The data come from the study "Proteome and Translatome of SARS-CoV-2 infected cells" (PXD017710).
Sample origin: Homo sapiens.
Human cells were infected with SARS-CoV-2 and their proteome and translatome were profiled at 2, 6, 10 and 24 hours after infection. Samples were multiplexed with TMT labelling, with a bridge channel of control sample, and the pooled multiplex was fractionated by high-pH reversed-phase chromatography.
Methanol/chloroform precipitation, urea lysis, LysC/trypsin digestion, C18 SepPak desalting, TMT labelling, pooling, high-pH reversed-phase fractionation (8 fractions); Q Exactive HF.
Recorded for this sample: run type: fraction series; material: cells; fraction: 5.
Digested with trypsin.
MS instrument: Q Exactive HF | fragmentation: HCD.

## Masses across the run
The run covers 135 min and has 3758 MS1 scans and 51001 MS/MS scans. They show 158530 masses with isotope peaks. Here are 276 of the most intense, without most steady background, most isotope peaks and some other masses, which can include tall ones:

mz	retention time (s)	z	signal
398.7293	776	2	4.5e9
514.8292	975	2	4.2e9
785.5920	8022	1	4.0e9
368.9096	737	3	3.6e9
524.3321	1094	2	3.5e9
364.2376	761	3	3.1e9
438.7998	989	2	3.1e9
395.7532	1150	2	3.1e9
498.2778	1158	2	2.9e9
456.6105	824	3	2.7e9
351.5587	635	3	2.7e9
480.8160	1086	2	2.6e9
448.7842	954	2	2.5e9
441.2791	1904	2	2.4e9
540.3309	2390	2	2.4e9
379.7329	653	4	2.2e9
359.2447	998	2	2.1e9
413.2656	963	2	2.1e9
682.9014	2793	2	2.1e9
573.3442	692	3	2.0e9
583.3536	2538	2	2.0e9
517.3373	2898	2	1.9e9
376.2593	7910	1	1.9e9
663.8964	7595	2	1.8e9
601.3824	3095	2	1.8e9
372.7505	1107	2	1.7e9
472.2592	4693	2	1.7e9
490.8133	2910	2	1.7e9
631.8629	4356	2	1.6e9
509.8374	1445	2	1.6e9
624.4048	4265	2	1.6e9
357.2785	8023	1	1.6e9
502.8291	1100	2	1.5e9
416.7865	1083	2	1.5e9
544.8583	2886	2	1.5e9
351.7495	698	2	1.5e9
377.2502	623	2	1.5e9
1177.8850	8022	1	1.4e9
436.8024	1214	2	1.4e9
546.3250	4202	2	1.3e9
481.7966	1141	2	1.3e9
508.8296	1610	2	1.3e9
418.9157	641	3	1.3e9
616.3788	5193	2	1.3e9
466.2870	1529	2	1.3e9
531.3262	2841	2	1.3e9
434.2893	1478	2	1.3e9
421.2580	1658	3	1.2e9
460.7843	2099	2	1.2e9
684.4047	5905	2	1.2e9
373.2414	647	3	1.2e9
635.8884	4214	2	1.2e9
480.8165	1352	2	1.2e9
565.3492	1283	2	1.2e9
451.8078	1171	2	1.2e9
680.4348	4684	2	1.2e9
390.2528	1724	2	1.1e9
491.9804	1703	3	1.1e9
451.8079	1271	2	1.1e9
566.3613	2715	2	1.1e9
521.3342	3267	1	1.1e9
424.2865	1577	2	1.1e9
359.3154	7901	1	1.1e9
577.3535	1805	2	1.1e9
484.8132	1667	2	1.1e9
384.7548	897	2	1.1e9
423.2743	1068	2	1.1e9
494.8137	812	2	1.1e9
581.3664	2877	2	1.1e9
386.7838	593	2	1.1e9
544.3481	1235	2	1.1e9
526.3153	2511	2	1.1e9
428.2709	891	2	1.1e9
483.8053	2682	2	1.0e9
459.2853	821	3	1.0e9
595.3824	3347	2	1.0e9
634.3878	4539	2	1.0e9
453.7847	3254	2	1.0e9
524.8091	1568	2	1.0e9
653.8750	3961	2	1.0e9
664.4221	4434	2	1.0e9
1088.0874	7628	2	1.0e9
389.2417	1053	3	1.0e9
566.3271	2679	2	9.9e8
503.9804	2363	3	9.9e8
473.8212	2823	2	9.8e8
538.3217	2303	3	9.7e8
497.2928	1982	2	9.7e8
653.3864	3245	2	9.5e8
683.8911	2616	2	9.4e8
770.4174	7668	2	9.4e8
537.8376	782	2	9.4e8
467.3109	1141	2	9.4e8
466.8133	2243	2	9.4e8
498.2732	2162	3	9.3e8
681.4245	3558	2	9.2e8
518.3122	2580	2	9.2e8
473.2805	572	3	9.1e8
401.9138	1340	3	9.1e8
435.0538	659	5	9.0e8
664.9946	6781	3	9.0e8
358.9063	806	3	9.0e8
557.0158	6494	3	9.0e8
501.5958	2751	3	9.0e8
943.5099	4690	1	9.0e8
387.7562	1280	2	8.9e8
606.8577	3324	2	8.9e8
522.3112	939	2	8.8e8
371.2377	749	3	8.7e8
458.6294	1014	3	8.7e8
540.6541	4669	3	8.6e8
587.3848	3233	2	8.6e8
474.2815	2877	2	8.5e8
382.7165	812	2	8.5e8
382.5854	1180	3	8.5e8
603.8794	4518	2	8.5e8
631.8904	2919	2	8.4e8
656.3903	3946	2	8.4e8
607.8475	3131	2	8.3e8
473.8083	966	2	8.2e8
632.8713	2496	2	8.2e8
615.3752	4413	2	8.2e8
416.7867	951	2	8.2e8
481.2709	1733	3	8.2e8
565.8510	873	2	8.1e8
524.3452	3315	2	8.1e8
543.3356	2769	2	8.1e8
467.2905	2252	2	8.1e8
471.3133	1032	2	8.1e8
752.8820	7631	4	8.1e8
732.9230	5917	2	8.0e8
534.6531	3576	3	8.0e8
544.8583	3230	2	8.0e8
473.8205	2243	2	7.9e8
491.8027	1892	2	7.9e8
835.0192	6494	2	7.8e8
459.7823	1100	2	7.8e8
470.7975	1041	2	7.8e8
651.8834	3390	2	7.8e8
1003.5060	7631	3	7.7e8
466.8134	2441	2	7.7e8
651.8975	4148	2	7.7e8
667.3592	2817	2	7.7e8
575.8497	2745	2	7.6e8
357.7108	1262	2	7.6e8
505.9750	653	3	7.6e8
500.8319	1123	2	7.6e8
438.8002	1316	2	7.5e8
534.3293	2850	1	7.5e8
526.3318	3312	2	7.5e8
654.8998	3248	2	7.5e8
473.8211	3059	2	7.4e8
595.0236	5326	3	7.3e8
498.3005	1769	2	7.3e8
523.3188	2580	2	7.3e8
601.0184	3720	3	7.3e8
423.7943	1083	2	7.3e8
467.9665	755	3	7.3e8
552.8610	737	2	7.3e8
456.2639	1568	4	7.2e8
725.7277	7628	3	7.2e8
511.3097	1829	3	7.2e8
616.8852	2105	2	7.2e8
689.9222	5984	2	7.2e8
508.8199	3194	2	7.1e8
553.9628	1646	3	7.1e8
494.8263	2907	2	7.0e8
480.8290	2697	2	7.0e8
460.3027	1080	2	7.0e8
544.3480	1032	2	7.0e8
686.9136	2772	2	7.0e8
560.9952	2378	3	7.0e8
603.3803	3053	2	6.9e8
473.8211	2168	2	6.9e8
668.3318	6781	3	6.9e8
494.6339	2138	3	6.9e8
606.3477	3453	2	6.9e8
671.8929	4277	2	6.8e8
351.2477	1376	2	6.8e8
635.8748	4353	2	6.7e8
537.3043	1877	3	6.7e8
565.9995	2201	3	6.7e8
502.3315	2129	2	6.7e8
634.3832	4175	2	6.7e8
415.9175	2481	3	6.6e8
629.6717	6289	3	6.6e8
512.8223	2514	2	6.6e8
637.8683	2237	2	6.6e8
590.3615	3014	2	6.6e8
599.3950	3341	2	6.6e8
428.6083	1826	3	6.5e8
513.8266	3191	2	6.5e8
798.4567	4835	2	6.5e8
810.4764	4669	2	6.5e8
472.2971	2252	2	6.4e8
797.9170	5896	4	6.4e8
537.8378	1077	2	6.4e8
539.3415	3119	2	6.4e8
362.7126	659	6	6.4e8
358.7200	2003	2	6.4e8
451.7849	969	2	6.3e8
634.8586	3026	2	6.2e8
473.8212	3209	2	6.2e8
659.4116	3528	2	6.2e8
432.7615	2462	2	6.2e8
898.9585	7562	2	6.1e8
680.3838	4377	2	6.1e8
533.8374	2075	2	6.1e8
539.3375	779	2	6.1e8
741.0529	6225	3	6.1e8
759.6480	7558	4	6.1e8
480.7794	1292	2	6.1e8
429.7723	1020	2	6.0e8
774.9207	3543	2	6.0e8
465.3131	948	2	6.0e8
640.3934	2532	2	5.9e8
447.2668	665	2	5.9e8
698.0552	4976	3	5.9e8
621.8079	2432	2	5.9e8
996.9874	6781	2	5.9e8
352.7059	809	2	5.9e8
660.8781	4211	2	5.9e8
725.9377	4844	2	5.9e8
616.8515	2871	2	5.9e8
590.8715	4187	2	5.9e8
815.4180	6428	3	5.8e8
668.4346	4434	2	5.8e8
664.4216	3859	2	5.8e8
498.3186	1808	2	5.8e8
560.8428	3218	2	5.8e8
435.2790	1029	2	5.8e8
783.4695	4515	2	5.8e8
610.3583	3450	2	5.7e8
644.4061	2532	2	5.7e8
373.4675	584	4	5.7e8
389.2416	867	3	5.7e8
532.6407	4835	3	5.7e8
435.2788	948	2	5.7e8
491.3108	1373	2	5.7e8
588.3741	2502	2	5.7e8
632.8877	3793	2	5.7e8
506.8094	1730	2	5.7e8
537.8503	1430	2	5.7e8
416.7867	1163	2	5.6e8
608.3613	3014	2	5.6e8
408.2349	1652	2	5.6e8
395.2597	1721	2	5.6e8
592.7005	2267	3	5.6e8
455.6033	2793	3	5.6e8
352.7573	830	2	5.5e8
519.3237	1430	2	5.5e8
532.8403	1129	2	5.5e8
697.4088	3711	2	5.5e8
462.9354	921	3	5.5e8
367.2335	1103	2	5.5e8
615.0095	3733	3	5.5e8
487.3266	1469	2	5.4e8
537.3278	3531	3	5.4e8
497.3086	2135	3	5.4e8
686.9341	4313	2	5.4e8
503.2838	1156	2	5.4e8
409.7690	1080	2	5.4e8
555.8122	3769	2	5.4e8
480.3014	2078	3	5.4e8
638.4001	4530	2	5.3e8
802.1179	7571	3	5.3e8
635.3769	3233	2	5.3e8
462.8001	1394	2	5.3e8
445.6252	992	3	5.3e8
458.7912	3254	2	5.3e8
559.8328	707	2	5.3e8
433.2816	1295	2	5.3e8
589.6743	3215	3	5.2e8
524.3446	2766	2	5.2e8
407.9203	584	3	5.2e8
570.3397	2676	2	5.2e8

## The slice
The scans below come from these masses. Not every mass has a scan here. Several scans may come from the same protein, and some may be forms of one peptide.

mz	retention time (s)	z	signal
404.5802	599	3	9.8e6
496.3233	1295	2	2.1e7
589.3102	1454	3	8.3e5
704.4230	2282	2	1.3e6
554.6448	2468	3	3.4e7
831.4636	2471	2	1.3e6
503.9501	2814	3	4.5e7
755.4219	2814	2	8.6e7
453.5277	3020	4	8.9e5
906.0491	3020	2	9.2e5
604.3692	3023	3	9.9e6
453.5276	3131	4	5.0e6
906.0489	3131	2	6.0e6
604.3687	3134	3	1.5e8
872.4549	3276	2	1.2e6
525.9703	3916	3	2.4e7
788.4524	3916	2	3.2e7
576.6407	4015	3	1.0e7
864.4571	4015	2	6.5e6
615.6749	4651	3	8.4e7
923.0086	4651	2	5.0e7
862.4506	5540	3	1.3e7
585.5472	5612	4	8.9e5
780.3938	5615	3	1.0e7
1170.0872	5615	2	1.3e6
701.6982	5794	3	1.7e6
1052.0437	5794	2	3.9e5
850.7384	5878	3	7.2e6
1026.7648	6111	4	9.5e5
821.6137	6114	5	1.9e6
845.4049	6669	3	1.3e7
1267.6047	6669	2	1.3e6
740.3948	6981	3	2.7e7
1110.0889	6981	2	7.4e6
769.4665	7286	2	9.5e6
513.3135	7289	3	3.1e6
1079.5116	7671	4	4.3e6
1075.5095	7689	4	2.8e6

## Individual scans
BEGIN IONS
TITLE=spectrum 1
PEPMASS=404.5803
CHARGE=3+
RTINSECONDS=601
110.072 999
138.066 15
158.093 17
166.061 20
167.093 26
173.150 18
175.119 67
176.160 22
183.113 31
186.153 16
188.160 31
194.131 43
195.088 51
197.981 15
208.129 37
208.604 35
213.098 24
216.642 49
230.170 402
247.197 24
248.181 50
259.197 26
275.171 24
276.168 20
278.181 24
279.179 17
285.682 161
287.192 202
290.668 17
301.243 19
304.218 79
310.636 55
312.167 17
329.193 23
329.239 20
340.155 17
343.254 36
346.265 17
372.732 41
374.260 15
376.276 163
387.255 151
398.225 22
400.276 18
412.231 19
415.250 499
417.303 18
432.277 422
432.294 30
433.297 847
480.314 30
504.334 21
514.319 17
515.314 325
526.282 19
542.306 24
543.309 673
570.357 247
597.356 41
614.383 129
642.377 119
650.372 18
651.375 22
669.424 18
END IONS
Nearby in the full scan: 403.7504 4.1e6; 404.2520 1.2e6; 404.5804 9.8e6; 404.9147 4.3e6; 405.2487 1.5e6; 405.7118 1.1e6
Possible identities:
1) [TMT6plex]-GQQVHGK[TMT6plex] | 0.99
Annotated peaks:
imm(H) 110.072
y2 433.297
b3 543.309
b2 415.250
tag ion 230.170
a3 515.314
y3 570.357
b1 287.192
y1 376.276
y3^2 285.682
a2 387.255
a4 614.383
b4 642.377
internal HG 195.088
a1 259.197
internal HG-CO 167.093
b2-NH3 398.225
b3-NH3 526.282
y4 669.424

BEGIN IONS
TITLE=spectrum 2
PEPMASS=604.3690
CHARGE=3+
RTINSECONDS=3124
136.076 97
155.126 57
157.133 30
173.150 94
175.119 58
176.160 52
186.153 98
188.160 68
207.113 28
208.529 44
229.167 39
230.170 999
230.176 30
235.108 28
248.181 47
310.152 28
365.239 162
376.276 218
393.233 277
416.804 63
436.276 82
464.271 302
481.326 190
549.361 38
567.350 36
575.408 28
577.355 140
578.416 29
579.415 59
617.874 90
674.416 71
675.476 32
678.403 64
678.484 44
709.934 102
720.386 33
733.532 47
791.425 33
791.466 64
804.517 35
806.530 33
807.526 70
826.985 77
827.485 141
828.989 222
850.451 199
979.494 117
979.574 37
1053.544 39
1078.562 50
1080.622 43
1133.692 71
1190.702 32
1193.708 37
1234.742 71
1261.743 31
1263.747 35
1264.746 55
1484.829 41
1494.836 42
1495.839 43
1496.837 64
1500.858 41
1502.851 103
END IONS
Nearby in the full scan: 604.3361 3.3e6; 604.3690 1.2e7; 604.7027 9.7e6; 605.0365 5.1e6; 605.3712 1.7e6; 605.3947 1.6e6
Possible identities:
1) [TMT6plex]-YALTGDEVK[TMT6plex]K[TMT6plex] | 0.99
Annotated peaks:
tag ion 230.170
b2 464.271
b1 393.233
y1 376.276
b6 850.451
y4^2 481.326
a1 365.239
b3 577.355
b7 979.494
y9^2 709.934
imm(Y) 136.076
y7^2 617.874
a2 436.276
y7 1234.742
y6 1133.692
y8^2 674.416
b4 678.403
y3^2 416.804
b8 1078.562
y2 733.532
a3 549.361
y6^2 567.350

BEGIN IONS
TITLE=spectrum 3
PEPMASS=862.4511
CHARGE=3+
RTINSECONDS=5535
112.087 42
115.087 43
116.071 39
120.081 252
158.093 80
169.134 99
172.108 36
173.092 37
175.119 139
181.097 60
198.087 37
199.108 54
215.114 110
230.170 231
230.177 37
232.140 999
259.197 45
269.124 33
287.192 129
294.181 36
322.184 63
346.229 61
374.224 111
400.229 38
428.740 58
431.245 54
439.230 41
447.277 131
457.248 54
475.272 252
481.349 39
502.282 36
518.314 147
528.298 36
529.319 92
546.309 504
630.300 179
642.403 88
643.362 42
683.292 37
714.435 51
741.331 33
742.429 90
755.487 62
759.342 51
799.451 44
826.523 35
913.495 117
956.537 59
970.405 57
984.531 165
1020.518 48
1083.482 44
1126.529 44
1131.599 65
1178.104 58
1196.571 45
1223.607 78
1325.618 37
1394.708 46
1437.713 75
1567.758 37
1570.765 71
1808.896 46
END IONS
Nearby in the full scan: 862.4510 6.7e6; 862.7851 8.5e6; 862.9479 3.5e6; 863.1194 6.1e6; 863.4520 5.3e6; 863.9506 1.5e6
Possible identities:
1) [TMT6plex]-GSTAPVGGGAFPTIVEREPWDGR | 0.99
Annotated peaks:
y2 232.140
b4 546.309
b3 475.272
imm(F) 120.081
tag ion 230.170
y5 630.300
b10 984.531
a4 518.314
y1 175.119
a3 447.277
b1 287.192
b9 913.495
b2 374.224
y2-NH3 215.114
b6 742.429
y1-NH3 158.093
y12-NH3 1437.713
b11 1131.599
a2 346.229
internal PT-H2O 181.097
a10 956.537
internal PT 199.108
y6 759.342
a6 714.435
y19^2 1020.518
a1 259.197
b7 799.451
y9-NH3 1126.529
imm(R-NH3) 112.087
b5 643.362
internal PVGGGA 439.230
internal TA 173.092
b4-H2O 528.298
y6-H2O 741.331
Probably mixed in: [TMT6plex]-GLELIASENFC[Carbamidomethyl]SR (2+, m/z 862.95): b3 529.319, b4 642.403, y5 683.292, b5 755.487, b6 826.523, y8 970.405, y9 1083.482, y10 1196.571, y11 1325.618

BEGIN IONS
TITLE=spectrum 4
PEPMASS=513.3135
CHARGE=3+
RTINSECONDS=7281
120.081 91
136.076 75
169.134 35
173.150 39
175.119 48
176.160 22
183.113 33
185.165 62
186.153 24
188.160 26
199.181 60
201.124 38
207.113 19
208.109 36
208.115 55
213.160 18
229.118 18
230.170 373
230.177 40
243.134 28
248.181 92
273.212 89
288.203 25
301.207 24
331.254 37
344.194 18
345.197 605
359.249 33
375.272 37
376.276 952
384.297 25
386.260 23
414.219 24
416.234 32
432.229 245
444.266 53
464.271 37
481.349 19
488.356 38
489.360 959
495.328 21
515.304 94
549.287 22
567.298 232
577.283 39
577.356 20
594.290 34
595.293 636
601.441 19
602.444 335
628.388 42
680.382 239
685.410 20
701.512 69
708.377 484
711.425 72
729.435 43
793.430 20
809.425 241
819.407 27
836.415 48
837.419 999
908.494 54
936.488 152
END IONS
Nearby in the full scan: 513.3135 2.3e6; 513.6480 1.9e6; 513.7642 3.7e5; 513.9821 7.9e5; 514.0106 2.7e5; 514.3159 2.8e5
Possible identities:
1) [TMT6plex]-N[Deamidated]SYLEVLLK[TMT6plex] | 0.99
Annotated peaks:
b5 837.419
y2 489.360
y1 376.276
b3 595.293
b1 345.197
b4 708.377
tag ion 230.170
y3 602.444
b2 432.229
a5 809.425
a4 680.382
a3 567.298
b6 936.488
imm(Y) 136.076
y4 701.512
internal VL-CO 185.165
a6 908.494
b3-H2O 577.283
internal EV-CO 201.124
y1-NH3 359.249
internal LE 243.134
b5-H2O 819.407
b2-H2O 414.219
internal EV 229.118
internal VL 213.160

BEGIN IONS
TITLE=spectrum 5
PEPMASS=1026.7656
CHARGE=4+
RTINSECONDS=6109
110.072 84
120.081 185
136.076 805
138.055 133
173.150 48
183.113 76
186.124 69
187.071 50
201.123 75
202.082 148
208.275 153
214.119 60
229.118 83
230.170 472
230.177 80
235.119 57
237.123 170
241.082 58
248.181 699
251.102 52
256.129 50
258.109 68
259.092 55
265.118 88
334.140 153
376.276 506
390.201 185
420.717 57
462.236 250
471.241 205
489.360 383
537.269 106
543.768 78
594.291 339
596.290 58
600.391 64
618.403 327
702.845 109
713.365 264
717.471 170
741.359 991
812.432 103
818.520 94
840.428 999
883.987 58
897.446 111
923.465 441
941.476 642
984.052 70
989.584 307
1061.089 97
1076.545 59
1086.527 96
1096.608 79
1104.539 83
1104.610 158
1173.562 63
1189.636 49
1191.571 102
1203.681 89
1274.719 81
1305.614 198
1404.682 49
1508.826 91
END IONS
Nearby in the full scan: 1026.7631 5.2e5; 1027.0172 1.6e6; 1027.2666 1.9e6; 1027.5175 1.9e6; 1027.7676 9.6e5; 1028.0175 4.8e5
Possible identities:
1) [TMT6plex]-SRC[Carbamidomethyl]FGFVTYSNVEEADAAMAASPHAVDGNTVELK[TMT6plex] at M+2 | 0.85
Annotated peaks:
imm(Y) 136.076
y1 376.276
tag ion 230.170
y2 489.360
y3 618.403
y7 989.584
imm(F) 120.081
y4 717.471
y8 1104.610
y5 818.520
y12 1508.826
y9 1203.681
imm(H) 110.072
y10 1274.719
internal ADA 258.109
y3-H2O 600.391
internal ASP 256.129

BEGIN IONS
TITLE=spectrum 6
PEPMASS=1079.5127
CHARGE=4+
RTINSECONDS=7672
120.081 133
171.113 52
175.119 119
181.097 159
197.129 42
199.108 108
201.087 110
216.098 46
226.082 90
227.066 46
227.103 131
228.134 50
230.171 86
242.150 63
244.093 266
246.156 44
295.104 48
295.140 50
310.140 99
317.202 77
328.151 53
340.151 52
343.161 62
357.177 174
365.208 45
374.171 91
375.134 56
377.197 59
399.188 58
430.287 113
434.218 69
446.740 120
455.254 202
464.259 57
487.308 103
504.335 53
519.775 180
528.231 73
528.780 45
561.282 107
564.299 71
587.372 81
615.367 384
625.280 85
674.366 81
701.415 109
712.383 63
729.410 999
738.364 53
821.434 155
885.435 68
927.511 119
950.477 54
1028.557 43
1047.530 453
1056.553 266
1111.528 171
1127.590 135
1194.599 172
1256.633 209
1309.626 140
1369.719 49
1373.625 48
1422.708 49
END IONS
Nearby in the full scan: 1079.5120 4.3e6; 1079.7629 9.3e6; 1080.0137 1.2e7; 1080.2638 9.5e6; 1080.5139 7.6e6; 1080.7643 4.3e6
Possible identities:
1) [TMT6plex]-SLGQNPTEAELQDMINEVDADGNGTIDFPEFLTM[Oxidation]MAR | 0.85
2) [TMT6plex]-SLGQNPTEAELQDMINEVDADGNGTIDFPEFLTMM[Oxidation]AR | 0.10
Positional isomers that this scan does not fully resolve.
Annotated peaks, assuming the first:
b5 729.410
y9-CH4SO 1047.530
b4 615.367
internal QD 244.093
b8 1056.553
b10 1256.633
internal LQD 357.177
y10-CH4SO 1194.599
y9 1111.528
internal PT-H2O 181.097
y7-CH4SO 821.434
y11-CH4SO 1309.626
b9 1127.590
imm(F) 120.081
internal PE 227.103
y1 175.119
b7 927.511
b2 430.287
internal EA 201.087
a5 701.415
internal PT 199.108
y5-CH4SO 561.282
b3 487.308
internal PTE-H2O 310.140
internal FPE 374.171
tag ion 230.171
y5 625.280
y6-CH4SO 674.366
a4 587.372
b1 317.202
internal PTEAE 528.231
y7-H2O^2 434.218
y7 885.435
internal LQ 242.150
b5-NH3 712.383
internal NEV 343.161
y3 377.197
internal PTEA 399.188
internal QDM 375.134
y8-CH4SO 950.477
internal PTE 328.151
y6 738.364
internal LG 171.113
internal IN 228.134
y12-CH4SO 1422.708
b11 1369.719
y11 1373.625
internal QD-CO 216.098
y2 246.156
a8 1028.557

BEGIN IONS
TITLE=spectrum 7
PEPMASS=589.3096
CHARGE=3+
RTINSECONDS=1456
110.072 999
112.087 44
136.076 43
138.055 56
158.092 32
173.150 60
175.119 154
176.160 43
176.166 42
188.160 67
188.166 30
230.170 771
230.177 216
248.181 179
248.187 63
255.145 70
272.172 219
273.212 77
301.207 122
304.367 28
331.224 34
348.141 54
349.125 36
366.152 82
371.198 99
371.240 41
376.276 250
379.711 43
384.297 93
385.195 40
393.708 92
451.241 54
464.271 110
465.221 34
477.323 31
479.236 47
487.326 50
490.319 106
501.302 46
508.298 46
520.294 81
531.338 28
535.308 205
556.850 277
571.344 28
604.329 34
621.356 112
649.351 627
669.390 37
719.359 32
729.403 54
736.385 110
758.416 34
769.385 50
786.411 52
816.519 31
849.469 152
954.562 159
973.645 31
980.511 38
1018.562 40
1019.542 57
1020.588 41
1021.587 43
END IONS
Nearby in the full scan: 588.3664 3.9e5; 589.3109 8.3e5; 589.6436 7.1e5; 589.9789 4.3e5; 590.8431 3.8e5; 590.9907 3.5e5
Possible identities:
1) [TMT6plex]-AYANHMINNHVPR | 0.99
Annotated peaks:
imm(H) 110.072
tag ion 230.170
b4 649.351
y2 272.172
b3 535.308
y1 175.119
y7 849.469
b1 301.207
a4 621.356
y6 736.385
b2 464.271
b5^2 393.708
internal NNH 366.152
a1 273.212
y2-NH3 255.145
b5 786.411
b5-NH3 769.385
internal INNH 479.236
y4 508.298
imm(R-NH3) 112.087
imm(Y) 136.076
y3 371.240
b5-NH3^2 385.195
y8 980.511
internal NNHV 465.221
a5 758.416
y1-NH3 158.092
y6-NH3 719.359

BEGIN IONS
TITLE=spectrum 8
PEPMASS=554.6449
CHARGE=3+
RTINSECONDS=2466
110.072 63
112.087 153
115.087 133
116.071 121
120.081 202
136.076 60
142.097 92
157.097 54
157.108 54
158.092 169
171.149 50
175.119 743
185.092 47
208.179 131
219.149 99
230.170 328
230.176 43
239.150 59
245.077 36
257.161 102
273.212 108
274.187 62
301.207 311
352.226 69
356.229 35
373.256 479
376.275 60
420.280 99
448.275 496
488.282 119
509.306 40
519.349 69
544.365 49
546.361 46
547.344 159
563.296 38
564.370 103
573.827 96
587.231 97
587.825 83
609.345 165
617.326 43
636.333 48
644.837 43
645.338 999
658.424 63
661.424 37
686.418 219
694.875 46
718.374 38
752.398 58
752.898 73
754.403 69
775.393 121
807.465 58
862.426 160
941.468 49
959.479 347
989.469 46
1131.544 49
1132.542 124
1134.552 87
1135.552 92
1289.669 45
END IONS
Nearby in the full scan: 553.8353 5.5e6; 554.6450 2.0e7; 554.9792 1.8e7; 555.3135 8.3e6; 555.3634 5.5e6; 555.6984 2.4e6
Possible identities:
1) [TMT6plex]-AFVRPSGTEDVVR | 0.99
Annotated peaks:
b10^2 645.338
y1 175.119
b2 448.275
y3 373.256
y9 959.479
tag ion 230.170
b1 301.207
b4-NH3 686.418
imm(F) 120.081
y1-NH3 158.092
y8 862.426
b3 547.344
imm(R-NH3) 112.087
y7 775.393
y4 488.282
a1 273.212
y2-NH3 257.161
a2 420.280
internal PSGTED 587.231
b9^2 587.825
a3 519.349
b4^2 352.226
y2 274.187
y1-H2O 157.108
internal PS-CO 157.097
y9-H2O 941.468
b10-H2O^2 636.333
internal PS 185.092
b11^2 694.875
b10 1289.669
y5 617.326
y6 718.374
internal ED 245.077
y3-NH3 356.229

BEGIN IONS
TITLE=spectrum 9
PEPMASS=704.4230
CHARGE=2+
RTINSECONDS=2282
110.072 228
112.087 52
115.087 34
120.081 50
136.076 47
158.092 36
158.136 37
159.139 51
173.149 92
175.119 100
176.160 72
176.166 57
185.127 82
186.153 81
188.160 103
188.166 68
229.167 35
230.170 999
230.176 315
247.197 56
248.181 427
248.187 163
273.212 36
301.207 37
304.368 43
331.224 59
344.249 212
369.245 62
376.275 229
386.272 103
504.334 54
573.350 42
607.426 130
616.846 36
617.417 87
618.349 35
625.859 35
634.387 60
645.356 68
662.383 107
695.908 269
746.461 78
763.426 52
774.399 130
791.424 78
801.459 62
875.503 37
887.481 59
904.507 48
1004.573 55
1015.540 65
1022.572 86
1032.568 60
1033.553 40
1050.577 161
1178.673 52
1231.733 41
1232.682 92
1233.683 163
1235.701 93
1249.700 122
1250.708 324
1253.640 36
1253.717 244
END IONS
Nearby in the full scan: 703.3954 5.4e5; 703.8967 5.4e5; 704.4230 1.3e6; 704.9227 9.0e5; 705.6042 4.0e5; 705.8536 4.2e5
Possible identities:
1) [TMT6plex]-RFEELQK[TMT6plex] | 0.99
Annotated peaks:
tag ion 230.170
prec-NH3^2 695.908
y1 376.275
b4-NH3 774.399
b3 662.383
b1 386.272
y3 617.417
y6 1022.572
b4 791.424
y4 746.461
b3-NH3 645.356
b6-NH3 1015.540
b6 1032.568
a3 634.387
b5-NH3 887.481
a6 1004.573
y2 504.334
imm(R-NH3) 112.087
a4 763.426
imm(F) 120.081
b5 904.507
y5 875.503

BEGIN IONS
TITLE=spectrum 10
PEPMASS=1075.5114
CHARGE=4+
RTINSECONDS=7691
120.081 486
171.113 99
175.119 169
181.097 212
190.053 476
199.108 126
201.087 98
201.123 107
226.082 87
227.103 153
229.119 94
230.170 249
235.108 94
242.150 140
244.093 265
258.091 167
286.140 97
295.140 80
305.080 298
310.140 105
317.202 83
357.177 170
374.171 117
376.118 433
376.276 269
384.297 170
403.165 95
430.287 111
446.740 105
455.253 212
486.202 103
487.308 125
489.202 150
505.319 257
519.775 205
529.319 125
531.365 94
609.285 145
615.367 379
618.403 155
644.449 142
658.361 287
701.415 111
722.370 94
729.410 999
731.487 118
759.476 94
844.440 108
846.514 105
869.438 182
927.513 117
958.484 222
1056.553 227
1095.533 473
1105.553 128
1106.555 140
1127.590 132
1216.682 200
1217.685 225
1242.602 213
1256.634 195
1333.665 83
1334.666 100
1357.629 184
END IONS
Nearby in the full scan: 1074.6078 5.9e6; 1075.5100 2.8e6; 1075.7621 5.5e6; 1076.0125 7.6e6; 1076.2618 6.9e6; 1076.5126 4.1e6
Relative to scan 6, this peptide measures about 16.01 Da lighter. Recurring here: that scan's b3, b4, b5, b7, b8, b9, b10 and y1. Moved by the same mass: that scan's y5 to 609.285, y6 to 722.370, y7 to 869.438, y9 to 1095.533, y11 to 1357.629.
Possible identities:
1) [TMT6plex]-SLGQNPTEAELQDMINEVDADGNGTIDFPEFLTMMAR | 0.90
Annotated peaks:
b5 729.410
imm(F) 120.081
y9 1095.533
b4 615.367
internal ADG 244.093
tag ion 230.170
b8 1056.553
y10 1242.602
b10 1256.634
y11 1357.629
y7 869.438
internal LQD 357.177
y1 175.119
internal DFPE 489.202
y5 609.285
b9 1127.590
b3 487.308
b7 927.513
internal FPE 374.171
b2 430.287
a5 701.415
internal VDA 286.140
y6 722.370
b1 317.202

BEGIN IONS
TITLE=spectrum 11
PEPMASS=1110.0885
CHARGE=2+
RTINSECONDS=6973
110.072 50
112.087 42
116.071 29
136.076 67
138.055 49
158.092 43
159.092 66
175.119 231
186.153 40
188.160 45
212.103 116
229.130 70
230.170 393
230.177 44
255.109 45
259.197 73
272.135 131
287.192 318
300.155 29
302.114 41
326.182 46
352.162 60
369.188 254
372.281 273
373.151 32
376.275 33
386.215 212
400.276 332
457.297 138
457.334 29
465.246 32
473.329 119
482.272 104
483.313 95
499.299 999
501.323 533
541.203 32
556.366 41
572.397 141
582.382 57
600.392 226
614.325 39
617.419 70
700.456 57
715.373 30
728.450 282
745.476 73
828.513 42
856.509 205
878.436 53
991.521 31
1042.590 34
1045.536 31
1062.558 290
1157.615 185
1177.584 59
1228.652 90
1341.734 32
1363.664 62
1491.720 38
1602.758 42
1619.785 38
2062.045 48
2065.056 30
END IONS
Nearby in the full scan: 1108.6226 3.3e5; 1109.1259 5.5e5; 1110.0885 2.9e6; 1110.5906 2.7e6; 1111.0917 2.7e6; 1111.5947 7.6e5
Possible identities:
1) [TMT6plex]-GLTVQQWDALYTDLPNR | 0.99
Annotated peaks:
y4 499.299
b3 501.323
tag ion 230.170
b2 400.276
b1 287.192
y9 1062.558
b5 728.450
a2 372.281
y3-NH3 369.188
y1 175.119
b4 600.392
y3 386.215
b6 856.509
b8 1157.615
a4 572.397
y2-NH3 272.135
a3 473.329
internal PN 212.103
y4-NH3 482.272
b3-H2O 483.313
b9 1228.652
a1 259.197
imm(Y) 136.076
imm(W) 159.092
y11 1363.664
y10 1177.584
a5 700.456
b4-H2O 582.382
y7 878.436
y1-NH3 158.092
a6 828.513
y13-NH3 1602.758
imm(R-NH3) 112.087
internal WD 302.114
y5 614.325
y12 1491.720
y13 1619.785
b7 1042.590
b10 1341.734
internal WDA 373.151
y8 991.521
y9-NH3 1045.536
y6 715.373
internal DAL 300.155

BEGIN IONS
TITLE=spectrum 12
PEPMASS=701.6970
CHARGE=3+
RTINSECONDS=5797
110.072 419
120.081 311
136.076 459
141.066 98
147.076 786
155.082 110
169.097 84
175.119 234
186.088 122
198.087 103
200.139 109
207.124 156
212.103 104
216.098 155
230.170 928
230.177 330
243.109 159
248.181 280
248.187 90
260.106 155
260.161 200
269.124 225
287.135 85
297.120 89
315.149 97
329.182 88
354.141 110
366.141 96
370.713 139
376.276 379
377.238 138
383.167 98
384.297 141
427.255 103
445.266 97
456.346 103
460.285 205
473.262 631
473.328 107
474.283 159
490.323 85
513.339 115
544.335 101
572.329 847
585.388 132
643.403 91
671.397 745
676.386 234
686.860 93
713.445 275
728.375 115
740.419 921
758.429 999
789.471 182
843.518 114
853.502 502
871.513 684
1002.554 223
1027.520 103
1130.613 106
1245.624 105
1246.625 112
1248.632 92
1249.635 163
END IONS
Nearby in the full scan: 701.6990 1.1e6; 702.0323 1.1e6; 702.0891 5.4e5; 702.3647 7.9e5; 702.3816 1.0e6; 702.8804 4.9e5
Possible identities:
1) [TMT6plex]-NEVVSLMQANGAGGATNLQ | 0.99
Annotated peaks:
b5 758.429
tag ion 230.170
b5-H2O 740.419
b3 572.329
y1 147.076
b4 671.397
b6 871.513
b2 473.262
b6-H2O 853.502
internal ATN-H2O 269.124
b7 1002.554
y2 260.161
internal ANG 243.109
internal MQ 260.106
internal TN 216.098
internal AN 186.088
a6 843.518
b8 1130.613
internal TN-H2O 198.087
a3 544.335
a2 445.266
a4 643.403
internal TNL 329.182
internal ATN 287.135

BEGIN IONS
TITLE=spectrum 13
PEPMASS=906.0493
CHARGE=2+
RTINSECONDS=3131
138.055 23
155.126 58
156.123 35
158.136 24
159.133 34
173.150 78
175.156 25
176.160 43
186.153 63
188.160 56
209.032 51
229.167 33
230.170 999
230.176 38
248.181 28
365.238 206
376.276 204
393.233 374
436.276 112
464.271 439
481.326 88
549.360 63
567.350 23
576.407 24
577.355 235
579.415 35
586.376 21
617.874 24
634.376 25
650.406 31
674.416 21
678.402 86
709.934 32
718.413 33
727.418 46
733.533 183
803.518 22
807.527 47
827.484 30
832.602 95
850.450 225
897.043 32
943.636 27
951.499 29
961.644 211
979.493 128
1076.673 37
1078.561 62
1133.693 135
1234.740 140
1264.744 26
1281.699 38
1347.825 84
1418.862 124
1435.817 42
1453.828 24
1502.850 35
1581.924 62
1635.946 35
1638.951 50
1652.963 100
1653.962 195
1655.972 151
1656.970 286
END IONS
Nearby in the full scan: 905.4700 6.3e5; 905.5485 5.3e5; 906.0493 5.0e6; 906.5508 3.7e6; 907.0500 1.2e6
Same neutral mass as scan 2, in a different charge state and at about the same time. Recurring here: that scan's y1, y2, y6, y6^2, y7, y7^2, y8^2 and y9^2.
Possible identities:
1) [TMT6plex]-YALTGDEVK[TMT6plex]K[TMT6plex] | 0.99
Annotated peaks:
tag ion 230.170
b2 464.271
b1 393.233
b3 577.355
b6 850.450
y4 961.644
a1 365.238
y1 376.276
y2 733.533
y7 1234.740
y6 1133.693
b7 979.493
y9 1418.862
a2 436.276
y3 832.602
b4 678.402
y8 1347.825
a3 549.360
b8 1078.561
b9 1435.817
y5 1076.673
b9^2 718.413
prec-H2O^2 897.043
y9^2 709.934
a4 650.406
a7 951.499
y4-H2O 943.636
y7^2 617.874
y6^2 567.350
y8^2 674.416
internal EVK[TMT6plex] 586.376

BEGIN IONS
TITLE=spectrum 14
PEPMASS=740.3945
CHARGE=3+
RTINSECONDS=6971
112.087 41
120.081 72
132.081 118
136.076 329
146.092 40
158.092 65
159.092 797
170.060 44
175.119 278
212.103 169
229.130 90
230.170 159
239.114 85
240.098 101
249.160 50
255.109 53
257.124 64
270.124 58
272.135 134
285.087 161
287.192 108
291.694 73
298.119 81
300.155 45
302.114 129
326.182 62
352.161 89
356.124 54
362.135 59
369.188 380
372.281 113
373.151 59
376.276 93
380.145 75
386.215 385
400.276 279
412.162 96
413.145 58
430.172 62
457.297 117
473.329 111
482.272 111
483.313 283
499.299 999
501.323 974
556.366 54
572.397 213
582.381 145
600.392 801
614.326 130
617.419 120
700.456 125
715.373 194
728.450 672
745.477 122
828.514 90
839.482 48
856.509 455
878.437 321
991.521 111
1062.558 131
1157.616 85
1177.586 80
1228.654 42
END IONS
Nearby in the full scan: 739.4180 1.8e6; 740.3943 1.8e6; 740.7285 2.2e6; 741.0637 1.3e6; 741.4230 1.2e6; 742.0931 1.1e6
The same neutral mass as scan 11, in a different charge state and at about the same time. The peaks in common include scan 11's y3, y4, y5, y6, y7, y8, y9 and y10.
Possible identities:
1) [TMT6plex]-GLTVQQWDALYTDLPNR | 0.99
Annotated peaks:
y4 499.299
b3 501.323
b4 600.392
imm(W) 159.092
b5 728.450
b6 856.509
y3 386.215
y3-NH3 369.188
imm(Y) 136.076
y7 878.437
b3-H2O 483.313
b2 400.276
y1 175.119
a4 572.397
y6 715.373
internal PN 212.103
tag ion 230.170
b4-H2O 582.381
y2-NH3 272.135
y9 1062.558
y5 614.326
internal WD 302.114
a5 700.456
a2 372.281
y8 991.521
a3 473.329
y4-NH3 482.272
b1 287.192
a6 828.514
internal QQ-CO 229.130
b8 1157.616
y10 1177.586
internal YTD 380.145
y1-NH3 158.092
internal QQ 257.124
internal QWD 430.172
internal WDA 373.151
internal YTD-H2O 362.135
b6-NH3 839.482
internal DAL 300.155
b9 1228.654
imm(R-NH3) 112.087

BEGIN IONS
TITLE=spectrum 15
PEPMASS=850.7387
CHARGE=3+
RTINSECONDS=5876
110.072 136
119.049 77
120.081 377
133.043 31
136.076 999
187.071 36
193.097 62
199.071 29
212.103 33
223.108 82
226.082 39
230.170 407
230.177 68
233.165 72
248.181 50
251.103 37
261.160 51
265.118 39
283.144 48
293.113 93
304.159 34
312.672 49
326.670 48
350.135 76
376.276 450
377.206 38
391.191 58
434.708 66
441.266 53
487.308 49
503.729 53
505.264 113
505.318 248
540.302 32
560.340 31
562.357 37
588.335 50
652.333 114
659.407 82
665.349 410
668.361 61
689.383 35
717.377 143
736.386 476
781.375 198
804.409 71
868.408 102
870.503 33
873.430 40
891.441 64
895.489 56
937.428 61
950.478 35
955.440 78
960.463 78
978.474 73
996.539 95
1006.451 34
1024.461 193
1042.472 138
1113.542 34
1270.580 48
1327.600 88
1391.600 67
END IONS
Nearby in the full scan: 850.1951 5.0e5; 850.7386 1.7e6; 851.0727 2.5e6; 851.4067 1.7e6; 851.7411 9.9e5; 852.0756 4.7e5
Possible identities:
1) [TMT6plex]-M[Oxidation]QFESSSYEGYFLAC[Carbamidomethyl]EK[TMT6plex] | 0.99
Annotated peaks:
imm(Y) 136.076
y4 736.386
y1 376.276
y3 665.349
tag ion 230.170
imm(F) 120.081
y2 505.318
b4 781.375
b7-H2O 1024.461
b4-CH4SO 717.377
b7 1042.472
b3 652.333
b2 505.264
b5 868.408
y6 996.539
internal YE 293.113
b10-CH4SO 1327.600
internal SY-CO 223.108
b6 955.440
internal YEG 350.135
b7-CH4SO 978.474
internal FL-CO 233.165
b5-CH4SO 804.409
b10 1391.600
b6-CH4SO 891.441
b6-H2O 937.428
b2-CH4SO 441.266
internal FL 261.160
b3-CH4SO 588.335
y2-H2O 487.308
b9-CH4SO 1270.580
internal YE-CO 265.118
b1 377.206
internal SY 251.103
internal EG 187.071
imm(C(cam)) 133.043

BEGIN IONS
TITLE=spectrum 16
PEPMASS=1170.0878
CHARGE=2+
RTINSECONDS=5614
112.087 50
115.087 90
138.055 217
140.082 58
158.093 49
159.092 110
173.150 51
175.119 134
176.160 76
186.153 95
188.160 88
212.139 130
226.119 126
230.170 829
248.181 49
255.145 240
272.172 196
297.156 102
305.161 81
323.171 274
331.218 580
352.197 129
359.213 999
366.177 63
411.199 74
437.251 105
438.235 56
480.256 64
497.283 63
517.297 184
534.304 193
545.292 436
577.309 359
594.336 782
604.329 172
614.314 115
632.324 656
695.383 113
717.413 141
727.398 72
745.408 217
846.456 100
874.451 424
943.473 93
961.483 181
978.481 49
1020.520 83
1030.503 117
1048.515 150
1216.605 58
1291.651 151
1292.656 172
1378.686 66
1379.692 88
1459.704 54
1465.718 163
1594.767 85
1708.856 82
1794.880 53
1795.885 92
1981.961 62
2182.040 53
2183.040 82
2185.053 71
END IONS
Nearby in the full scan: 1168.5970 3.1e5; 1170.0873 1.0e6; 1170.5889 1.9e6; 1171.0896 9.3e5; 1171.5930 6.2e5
Possible identities:
1) [TMT6plex]-EWSLESSPAQNWTPPQPR | 0.99
Annotated peaks:
b1 359.213
tag ion 230.170
y5 594.336
b3 632.324
a1 331.218
b2 545.292
b5 874.451
y5-NH3 577.309
internal PPQ 323.171
y2-NH3 255.145
b4 745.408
y2 272.172
a2 517.297
b6 961.483
a3 604.329
y11 13C 1292.656
y13 1465.718
y11 1291.651
b7 1048.515
a4 717.413
y1 175.119
internal PQ 226.119
b7-H2O 1030.503
b3-H2O 614.314
y6 695.383
imm(W) 159.092
internal PAQ 297.156
a5 846.456
b6-H2O 943.473
y16 13C 1795.885
y12 13C 1379.692
y14 1594.767
a7 1020.520
internal PAQN 411.199
b4-H2O 727.398
y12 1378.686
y4-NH3 480.256
y4 497.283
b9 1216.605
y16 1794.880
imm(R-NH3) 112.087
y8-NH3 978.481
y1-NH3 158.093

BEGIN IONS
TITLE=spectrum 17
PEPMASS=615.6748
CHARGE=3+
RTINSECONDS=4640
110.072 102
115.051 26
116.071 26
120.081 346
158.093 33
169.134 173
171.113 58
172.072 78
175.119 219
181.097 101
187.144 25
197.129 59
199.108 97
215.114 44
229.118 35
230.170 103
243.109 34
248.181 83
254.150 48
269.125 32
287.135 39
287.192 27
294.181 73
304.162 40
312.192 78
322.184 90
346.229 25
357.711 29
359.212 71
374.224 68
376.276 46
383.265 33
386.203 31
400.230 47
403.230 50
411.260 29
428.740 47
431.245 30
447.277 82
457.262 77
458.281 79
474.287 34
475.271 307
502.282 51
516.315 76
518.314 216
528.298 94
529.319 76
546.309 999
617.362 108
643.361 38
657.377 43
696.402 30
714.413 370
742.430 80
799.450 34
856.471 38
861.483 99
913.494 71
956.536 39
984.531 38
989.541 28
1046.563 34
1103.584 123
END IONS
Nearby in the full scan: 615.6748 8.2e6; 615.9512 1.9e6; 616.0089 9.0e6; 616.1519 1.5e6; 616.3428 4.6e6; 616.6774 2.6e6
Compared with scan 3, this peptide measures about 740.33 Da lighter. Shared peaks include scan 3's b3, b4, b5, b6, b7, b9, b10 and y1.
Possible identities:
1) [TMT6plex]-GSTAPVGGGAFPTIVER | 0.99
Annotated peaks:
b4 546.309
y6 714.413
imm(F) 120.081
b3 475.271
y1 175.119
a4 518.314
internal PV-CO 169.134
y11 1103.584
y5 617.362
tag ion 230.170
internal PT-H2O 181.097
y7 861.483
internal PT 199.108
b4-H2O 528.298
a3 447.277
b6 742.430
internal GGG 172.072
internal PTI 312.192
b3-H2O 457.262
y4 516.315
internal PTI-H2O 294.181
b9 913.494
b2 374.224
internal PV 197.129
internal PT-CO 171.113
y3 403.230
internal PVG 254.150
y2 304.162
y2-NH3 287.135
a10 956.536
b5 643.361
b10 984.531
b8 856.471
internal VE 229.118
internal GGGA 243.109
b7 799.450
y10 1046.563
y1-NH3 158.093
y3-NH3 386.203
y7^2 431.245
y6-H2O 696.402
y6^2 357.711
internal PTIV 411.260
y9 989.541
b1 287.192
internal GG 115.051
a2 346.229

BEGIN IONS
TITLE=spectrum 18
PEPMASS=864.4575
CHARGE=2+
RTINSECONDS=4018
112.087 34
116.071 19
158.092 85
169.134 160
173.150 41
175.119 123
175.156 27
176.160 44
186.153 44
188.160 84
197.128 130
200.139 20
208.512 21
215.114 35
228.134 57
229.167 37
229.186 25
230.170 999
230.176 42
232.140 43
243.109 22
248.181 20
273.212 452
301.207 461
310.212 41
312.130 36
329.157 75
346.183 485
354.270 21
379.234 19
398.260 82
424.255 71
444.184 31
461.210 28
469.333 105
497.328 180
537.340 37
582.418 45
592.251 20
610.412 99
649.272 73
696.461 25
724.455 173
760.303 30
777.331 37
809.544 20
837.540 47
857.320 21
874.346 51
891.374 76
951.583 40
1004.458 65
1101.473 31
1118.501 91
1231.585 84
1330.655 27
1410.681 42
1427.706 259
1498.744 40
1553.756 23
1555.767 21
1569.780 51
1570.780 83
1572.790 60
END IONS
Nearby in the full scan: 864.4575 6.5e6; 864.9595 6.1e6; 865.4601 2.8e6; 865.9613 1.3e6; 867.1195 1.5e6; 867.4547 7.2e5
Possible identities:
1) [TMT6plex]-APVLNLNQGMDNGR | 0.99
Annotated peaks:
tag ion 230.170
y3 346.183
b1 301.207
a1 273.212
y13 1427.706
b3 497.328
b5 724.455
internal PV-CO 169.134
internal PV 197.128
y1 175.119
a3 469.333
b4 610.412
y10 1118.501
y1-NH3 158.092
y11 1231.585
b2 398.260
y8 891.374
y3-NH3 329.157
y6 649.272
internal PVLN 424.255
y9 1004.458
internal LN 228.134
y8-NH3 874.346
b6 837.540
a4 582.418
y2 232.140
y13-NH3 1410.681
internal PVL 310.212
b7 951.583
y7 777.331
internal PVLNL 537.340
y2-NH3 215.114
imm(R-NH3) 112.087
y10-NH3 1101.473
y4-NH3 444.184
y7-NH3 760.303
y4 461.210
y12 1330.655
a5 696.461
internal NQ 243.109
internal LN-CO 200.139
y5 592.251
a6 809.544

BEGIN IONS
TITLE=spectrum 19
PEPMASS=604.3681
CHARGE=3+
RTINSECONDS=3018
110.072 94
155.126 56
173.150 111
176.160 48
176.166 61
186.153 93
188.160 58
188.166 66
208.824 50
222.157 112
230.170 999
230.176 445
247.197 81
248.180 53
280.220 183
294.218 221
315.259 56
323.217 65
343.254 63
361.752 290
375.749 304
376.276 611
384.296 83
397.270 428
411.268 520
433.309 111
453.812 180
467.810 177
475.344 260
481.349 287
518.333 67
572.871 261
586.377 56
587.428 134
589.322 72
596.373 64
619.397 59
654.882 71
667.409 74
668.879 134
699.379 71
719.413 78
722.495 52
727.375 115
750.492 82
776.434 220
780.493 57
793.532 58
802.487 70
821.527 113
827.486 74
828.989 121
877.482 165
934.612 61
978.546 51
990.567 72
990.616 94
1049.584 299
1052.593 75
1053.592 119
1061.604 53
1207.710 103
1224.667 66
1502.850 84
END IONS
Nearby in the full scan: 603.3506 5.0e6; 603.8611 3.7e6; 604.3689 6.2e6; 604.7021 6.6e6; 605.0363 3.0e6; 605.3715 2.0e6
Possible identities:
1) [TMT6plex]-K[TMT6plex]YALTGDEVK[TMT6plex] | 0.99
Annotated peaks:
tag ion 230.170
y1 376.276
b3^2 411.268
b2^2 375.749
y2 475.344
b1^2 294.218
y5 776.434
b4^2 467.810
y6 877.482
b1 587.428
b8^2 668.879
b3 821.527
b7 1207.710
b2 750.492
y4 719.413
y7 990.567
b5^2 518.333
y9 1224.667
b4 934.612
a3 793.532
y3-H2O 586.377
y8 1061.604
a2 722.495

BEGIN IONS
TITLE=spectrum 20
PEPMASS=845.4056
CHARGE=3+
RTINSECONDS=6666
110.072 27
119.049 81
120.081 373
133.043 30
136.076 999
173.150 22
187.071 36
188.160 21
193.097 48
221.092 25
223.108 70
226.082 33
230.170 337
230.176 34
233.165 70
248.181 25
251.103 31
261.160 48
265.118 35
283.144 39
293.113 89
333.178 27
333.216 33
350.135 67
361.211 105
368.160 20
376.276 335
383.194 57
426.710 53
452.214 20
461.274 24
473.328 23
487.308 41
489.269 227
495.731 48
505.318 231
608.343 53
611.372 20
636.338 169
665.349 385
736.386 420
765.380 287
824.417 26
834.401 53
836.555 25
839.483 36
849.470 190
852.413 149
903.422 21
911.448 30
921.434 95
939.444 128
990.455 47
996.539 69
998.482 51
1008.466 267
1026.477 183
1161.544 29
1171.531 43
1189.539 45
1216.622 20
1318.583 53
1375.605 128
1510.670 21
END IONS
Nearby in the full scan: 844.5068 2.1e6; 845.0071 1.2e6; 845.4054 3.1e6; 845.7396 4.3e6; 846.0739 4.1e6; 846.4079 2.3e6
Compared with scan 15, this peptide measures about 16.00 Da lighter. Shared peaks include that scan's y1, y2, y3, y4 and y6. Shifted by that mass: scan 15's b1 to 361.211, b2 to 489.269, b3 to 636.338, b4 to 765.380, b5 to 852.413.
Possible identities:
1) [TMT6plex]-MQFESSSYEGYFLAC[Carbamidomethyl]EK[TMT6plex] | 0.99
Annotated peaks:
imm(Y) 136.076
y4 736.386
y3 665.349
imm(F) 120.081
tag ion 230.170
y1 376.276
b4 765.380
b7-H2O 1008.466
y2 505.318
b2 489.269
y5 849.470
b7 1026.477
b3 636.338
b5 852.413
b6 939.444
b10 1375.605
b1 361.211
b6-H2O 921.434
internal YE 293.113
internal SY-CO 223.108
internal FL-CO 233.165
y6 996.539
internal YEG 350.135
b5-H2O 834.401
b9 1318.583
a3 608.343
a7 998.482
internal GY-CO 193.097
internal FL 261.160
b8 1189.539
b8-H2O 1171.531
y2-H2O 487.308
internal EG 187.071
internal YE-CO 265.118
a1 333.216
internal SY 251.103
a6 911.448
imm(C(cam)) 133.043
a8 1161.544
y3^2 333.178
a5 824.417
internal GY 221.092
a2 461.274
y8 1216.622
internal GYF 368.160

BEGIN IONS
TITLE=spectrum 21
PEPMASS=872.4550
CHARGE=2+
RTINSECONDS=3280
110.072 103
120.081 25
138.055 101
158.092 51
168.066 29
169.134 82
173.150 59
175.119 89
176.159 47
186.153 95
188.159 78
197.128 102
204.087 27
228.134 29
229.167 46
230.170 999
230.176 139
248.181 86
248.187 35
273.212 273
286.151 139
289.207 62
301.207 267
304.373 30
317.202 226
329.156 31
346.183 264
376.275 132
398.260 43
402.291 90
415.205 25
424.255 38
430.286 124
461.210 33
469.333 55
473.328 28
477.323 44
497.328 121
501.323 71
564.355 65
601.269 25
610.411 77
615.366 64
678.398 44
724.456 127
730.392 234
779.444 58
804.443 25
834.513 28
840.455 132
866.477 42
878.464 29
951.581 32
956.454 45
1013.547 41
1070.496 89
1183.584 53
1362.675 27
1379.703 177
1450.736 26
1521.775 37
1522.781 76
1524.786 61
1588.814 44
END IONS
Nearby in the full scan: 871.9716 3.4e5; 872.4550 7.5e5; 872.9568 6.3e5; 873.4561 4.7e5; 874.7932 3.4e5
Relative to scan 18, this peptide measures about 16.00 Da heavier. The peaks in common include scan 18's b2, b3, b4, b5, b7, y1, y3 and y4.
Possible identities:
1) [TMT6plex]-APVLNLNQGM[Oxidation]DNGR | 0.99
Annotated peaks:
tag ion 230.170
a1 273.212
b1 301.207
y3 346.183
y13-CH4SO 1379.703
prec-CH4SO^2 840.455
b5 724.456
b3 497.328
y1 175.119
y10-CH4SO 1070.496
b4 610.411
a3 469.333
y11-CH4SO 1183.584
y1-NH3 158.092
y9-CH4SO 956.454
b2 398.260
internal PVLN 424.255
y4 461.210
b7 951.581
y3-NH3 329.156
y6-CH4SO 601.269

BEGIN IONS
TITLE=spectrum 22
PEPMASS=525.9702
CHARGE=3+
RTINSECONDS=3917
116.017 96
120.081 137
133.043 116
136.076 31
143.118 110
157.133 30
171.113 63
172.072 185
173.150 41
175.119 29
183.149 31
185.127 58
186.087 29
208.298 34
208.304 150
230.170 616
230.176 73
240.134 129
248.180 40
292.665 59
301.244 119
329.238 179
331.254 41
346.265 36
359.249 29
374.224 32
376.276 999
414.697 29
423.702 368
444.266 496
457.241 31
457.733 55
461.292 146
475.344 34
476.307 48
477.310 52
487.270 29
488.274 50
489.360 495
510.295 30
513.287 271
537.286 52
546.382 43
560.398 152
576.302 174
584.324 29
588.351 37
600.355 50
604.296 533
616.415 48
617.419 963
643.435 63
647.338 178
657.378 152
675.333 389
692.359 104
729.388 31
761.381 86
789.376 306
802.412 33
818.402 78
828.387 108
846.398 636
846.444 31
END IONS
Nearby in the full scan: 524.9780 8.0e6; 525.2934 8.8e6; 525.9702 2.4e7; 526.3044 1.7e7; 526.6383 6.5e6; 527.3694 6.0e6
Possible identities:
1) [TMT6plex]-VDC[Carbamidomethyl]ANGIGALK[TMT6plex] | 0.99
Annotated peaks:
y1 376.276
y4 617.419
b6 846.398
tag ion 230.170
b3 604.296
b2 444.266
y2 489.360
b4 675.333
b5 789.376
internal NG 172.072
b1 329.238
a4 647.338
a3 576.302
y3 560.398
a1 301.244
imm(C(cam)) 133.043
internal GI-CO 143.118
b6-H2O 828.387
a5 761.381
a6 818.402
internal GI 171.113
internal AL 185.127
internal AL-CO 157.133
internal AN 186.087
y1-NH3 359.249

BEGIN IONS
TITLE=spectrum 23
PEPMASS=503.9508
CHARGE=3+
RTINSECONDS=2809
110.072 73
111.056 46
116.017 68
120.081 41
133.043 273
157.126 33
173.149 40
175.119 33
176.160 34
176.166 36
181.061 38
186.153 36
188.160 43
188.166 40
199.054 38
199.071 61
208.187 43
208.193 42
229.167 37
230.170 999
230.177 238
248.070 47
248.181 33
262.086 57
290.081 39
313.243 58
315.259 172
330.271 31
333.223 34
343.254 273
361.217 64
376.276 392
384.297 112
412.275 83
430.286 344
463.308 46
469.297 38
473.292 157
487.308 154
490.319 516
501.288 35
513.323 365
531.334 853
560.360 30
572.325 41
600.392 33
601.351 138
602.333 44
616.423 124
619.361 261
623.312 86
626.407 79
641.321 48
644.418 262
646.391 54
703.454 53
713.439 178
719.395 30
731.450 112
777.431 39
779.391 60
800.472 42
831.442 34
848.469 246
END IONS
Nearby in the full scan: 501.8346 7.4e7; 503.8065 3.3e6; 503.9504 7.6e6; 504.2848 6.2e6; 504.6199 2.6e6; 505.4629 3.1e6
Possible identities:
1) [TMT6plex]-ISTLSC[Carbamidomethyl]ENK[TMT6plex] | 0.99
Annotated peaks:
tag ion 230.170
b3 531.334
y2 490.319
y1 376.276
b3-H2O 513.323
b2 430.286
imm(C(cam)) 133.043
b1 343.254
b4 644.418
y3 619.361
b5-H2O 713.439
a1 315.259
y2-NH3 473.292
y3-H2O 601.351
a4 616.423
b5 731.450
b2-H2O 412.275
b4-H2O 626.407
y4 779.391
internal C[Carbamidomethyl]E-CO 262.086
a5 703.454
internal SC[Carbamidomethyl] 248.070
y3-NH3 602.333
internal C[Carbamidomethyl]E 290.081

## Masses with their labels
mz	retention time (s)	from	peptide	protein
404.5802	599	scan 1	[TMT6plex]-GQQVHGK[TMT6plex]	STBD1
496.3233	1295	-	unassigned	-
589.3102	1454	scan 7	[TMT6plex]-AYANHMINNHVPR	POGZ
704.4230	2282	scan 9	[TMT6plex]-RFEELQK[TMT6plex]	DHTKD1
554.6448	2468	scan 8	[TMT6plex]-AFVRPSGTEDVVR	PGM3
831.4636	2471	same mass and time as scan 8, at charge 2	[TMT6plex]-AFVRPSGTEDVVR	PGM3
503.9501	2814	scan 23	[TMT6plex]-ISTLSC[Carbamidomethyl]ENK[TMT6plex]	IL18
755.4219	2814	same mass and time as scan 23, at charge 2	[TMT6plex]-ISTLSC[Carbamidomethyl]ENK[TMT6plex]	IL18
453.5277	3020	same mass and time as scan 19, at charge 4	[TMT6plex]-K[TMT6plex]YALTGDEVK[TMT6plex]	RPS4X (or a close relative)
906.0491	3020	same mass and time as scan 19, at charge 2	[TMT6plex]-K[TMT6plex]YALTGDEVK[TMT6plex]	RPS4X (or a close relative)
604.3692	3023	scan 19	[TMT6plex]-K[TMT6plex]YALTGDEVK[TMT6plex]	RPS4X (or a close relative)
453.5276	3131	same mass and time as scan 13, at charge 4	[TMT6plex]-YALTGDEVK[TMT6plex]K[TMT6plex]	RPS4X (or a close relative)
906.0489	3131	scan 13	[TMT6plex]-YALTGDEVK[TMT6plex]K[TMT6plex]	RPS4X (or a close relative)
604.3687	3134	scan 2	[TMT6plex]-YALTGDEVK[TMT6plex]K[TMT6plex]	RPS4X (or a close relative)
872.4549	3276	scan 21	[TMT6plex]-APVLNLNQGM[Oxidation]DNGR	STBD1
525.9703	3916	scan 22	[TMT6plex]-VDC[Carbamidomethyl]ANGIGALK[TMT6plex]	PGM3
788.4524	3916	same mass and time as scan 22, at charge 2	[TMT6plex]-VDC[Carbamidomethyl]ANGIGALK[TMT6plex]	PGM3
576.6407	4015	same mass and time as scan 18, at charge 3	[TMT6plex]-APVLNLNQGMDNGR	STBD1
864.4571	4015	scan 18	[TMT6plex]-APVLNLNQGMDNGR	STBD1
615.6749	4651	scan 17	[TMT6plex]-GSTAPVGGGAFPTIVER	PDIA6
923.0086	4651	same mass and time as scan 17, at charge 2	[TMT6plex]-GSTAPVGGGAFPTIVER	PDIA6
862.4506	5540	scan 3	[TMT6plex]-GSTAPVGGGAFPTIVEREPWDGR	PDIA6
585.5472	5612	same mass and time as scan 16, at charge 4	[TMT6plex]-EWSLESSPAQNWTPPQPR	ARFGAP1
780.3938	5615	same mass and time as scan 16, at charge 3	[TMT6plex]-EWSLESSPAQNWTPPQPR	ARFGAP1
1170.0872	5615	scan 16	[TMT6plex]-EWSLESSPAQNWTPPQPR	ARFGAP1
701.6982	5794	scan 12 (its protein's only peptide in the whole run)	[TMT6plex]-NEVVSLMQANGAGGATNLQ	CDKN2C (rests on one peptide)
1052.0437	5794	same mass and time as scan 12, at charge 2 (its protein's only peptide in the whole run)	[TMT6plex]-NEVVSLMQANGAGGATNLQ	CDKN2C (rests on one peptide)
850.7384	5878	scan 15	[TMT6plex]-M[Oxidation]QFESSSYEGYFLAC[Carbamidomethyl]EK[TMT6plex]	IL18
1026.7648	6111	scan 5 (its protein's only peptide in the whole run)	[TMT6plex]-SRC[Carbamidomethyl]FGFVTYSNVEEADAAMAASPHAVDGNTVELK[TMT6plex] at M+2	HNRNPA0 (rests on one peptide)
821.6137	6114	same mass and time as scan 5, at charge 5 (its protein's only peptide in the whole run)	[TMT6plex]-SRC[Carbamidomethyl]FGFVTYSNVEEADAAMAASPHAVDGNTVELK[TMT6plex] at M+2	HNRNPA0 (rests on one peptide)
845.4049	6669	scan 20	[TMT6plex]-MQFESSSYEGYFLAC[Carbamidomethyl]EK[TMT6plex]	IL18
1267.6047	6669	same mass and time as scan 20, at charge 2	[TMT6plex]-MQFESSSYEGYFLAC[Carbamidomethyl]EK[TMT6plex]	IL18
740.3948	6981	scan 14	[TMT6plex]-GLTVQQWDALYTDLPNR	PGM3
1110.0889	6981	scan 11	[TMT6plex]-GLTVQQWDALYTDLPNR	PGM3
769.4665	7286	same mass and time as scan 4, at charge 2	[TMT6plex]-N[Deamidated]SYLEVLLK[TMT6plex]	PDIA6
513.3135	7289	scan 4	[TMT6plex]-N[Deamidated]SYLEVLLK[TMT6plex]	PDIA6
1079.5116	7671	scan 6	[TMT6plex]-SLGQNPTEAELQDMINEVDADGNGTIDFPEFLTM[Oxidation]MAR (site uncertain)	CALM1
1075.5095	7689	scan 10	[TMT6plex]-SLGQNPTEAELQDMINEVDADGNGTIDFPEFLTMMAR	CALM1

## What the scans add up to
- Scans 1, 18 and 21: 2 peptides of Starch-binding domain-containing protein 1 (STBD1, O95210). These scans cover residues 223-236 and 244-250 of its 358 residues.
- Scans 2, 13 and 19: 2 peptides of Small ribosomal subunit protein eS4, X isoform (RPS4X, P62701). These scans cover residues 53-63 of its 263 residues. Each could also come from a close relative.
- Scans 3, 4 and 17: 3 peptides of Protein disulfide-isomerase A6 (PDIA6, Q15084). These scans cover residues 314-322 and 393-415 of its 440 residues.
- Scans 8, 11, 14 and 22: 3 peptides of Phosphoacetylglucosamine mutase (PGM3, O95394). These scans cover residues 210-220, 434-450 and 493-505 of its 542 residues.
- Scans 15, 20 and 23: 2 peptides of Interleukin-18 (IL18, Q14116). These scans cover residues 107-115 and 149-165 of its 193 residues.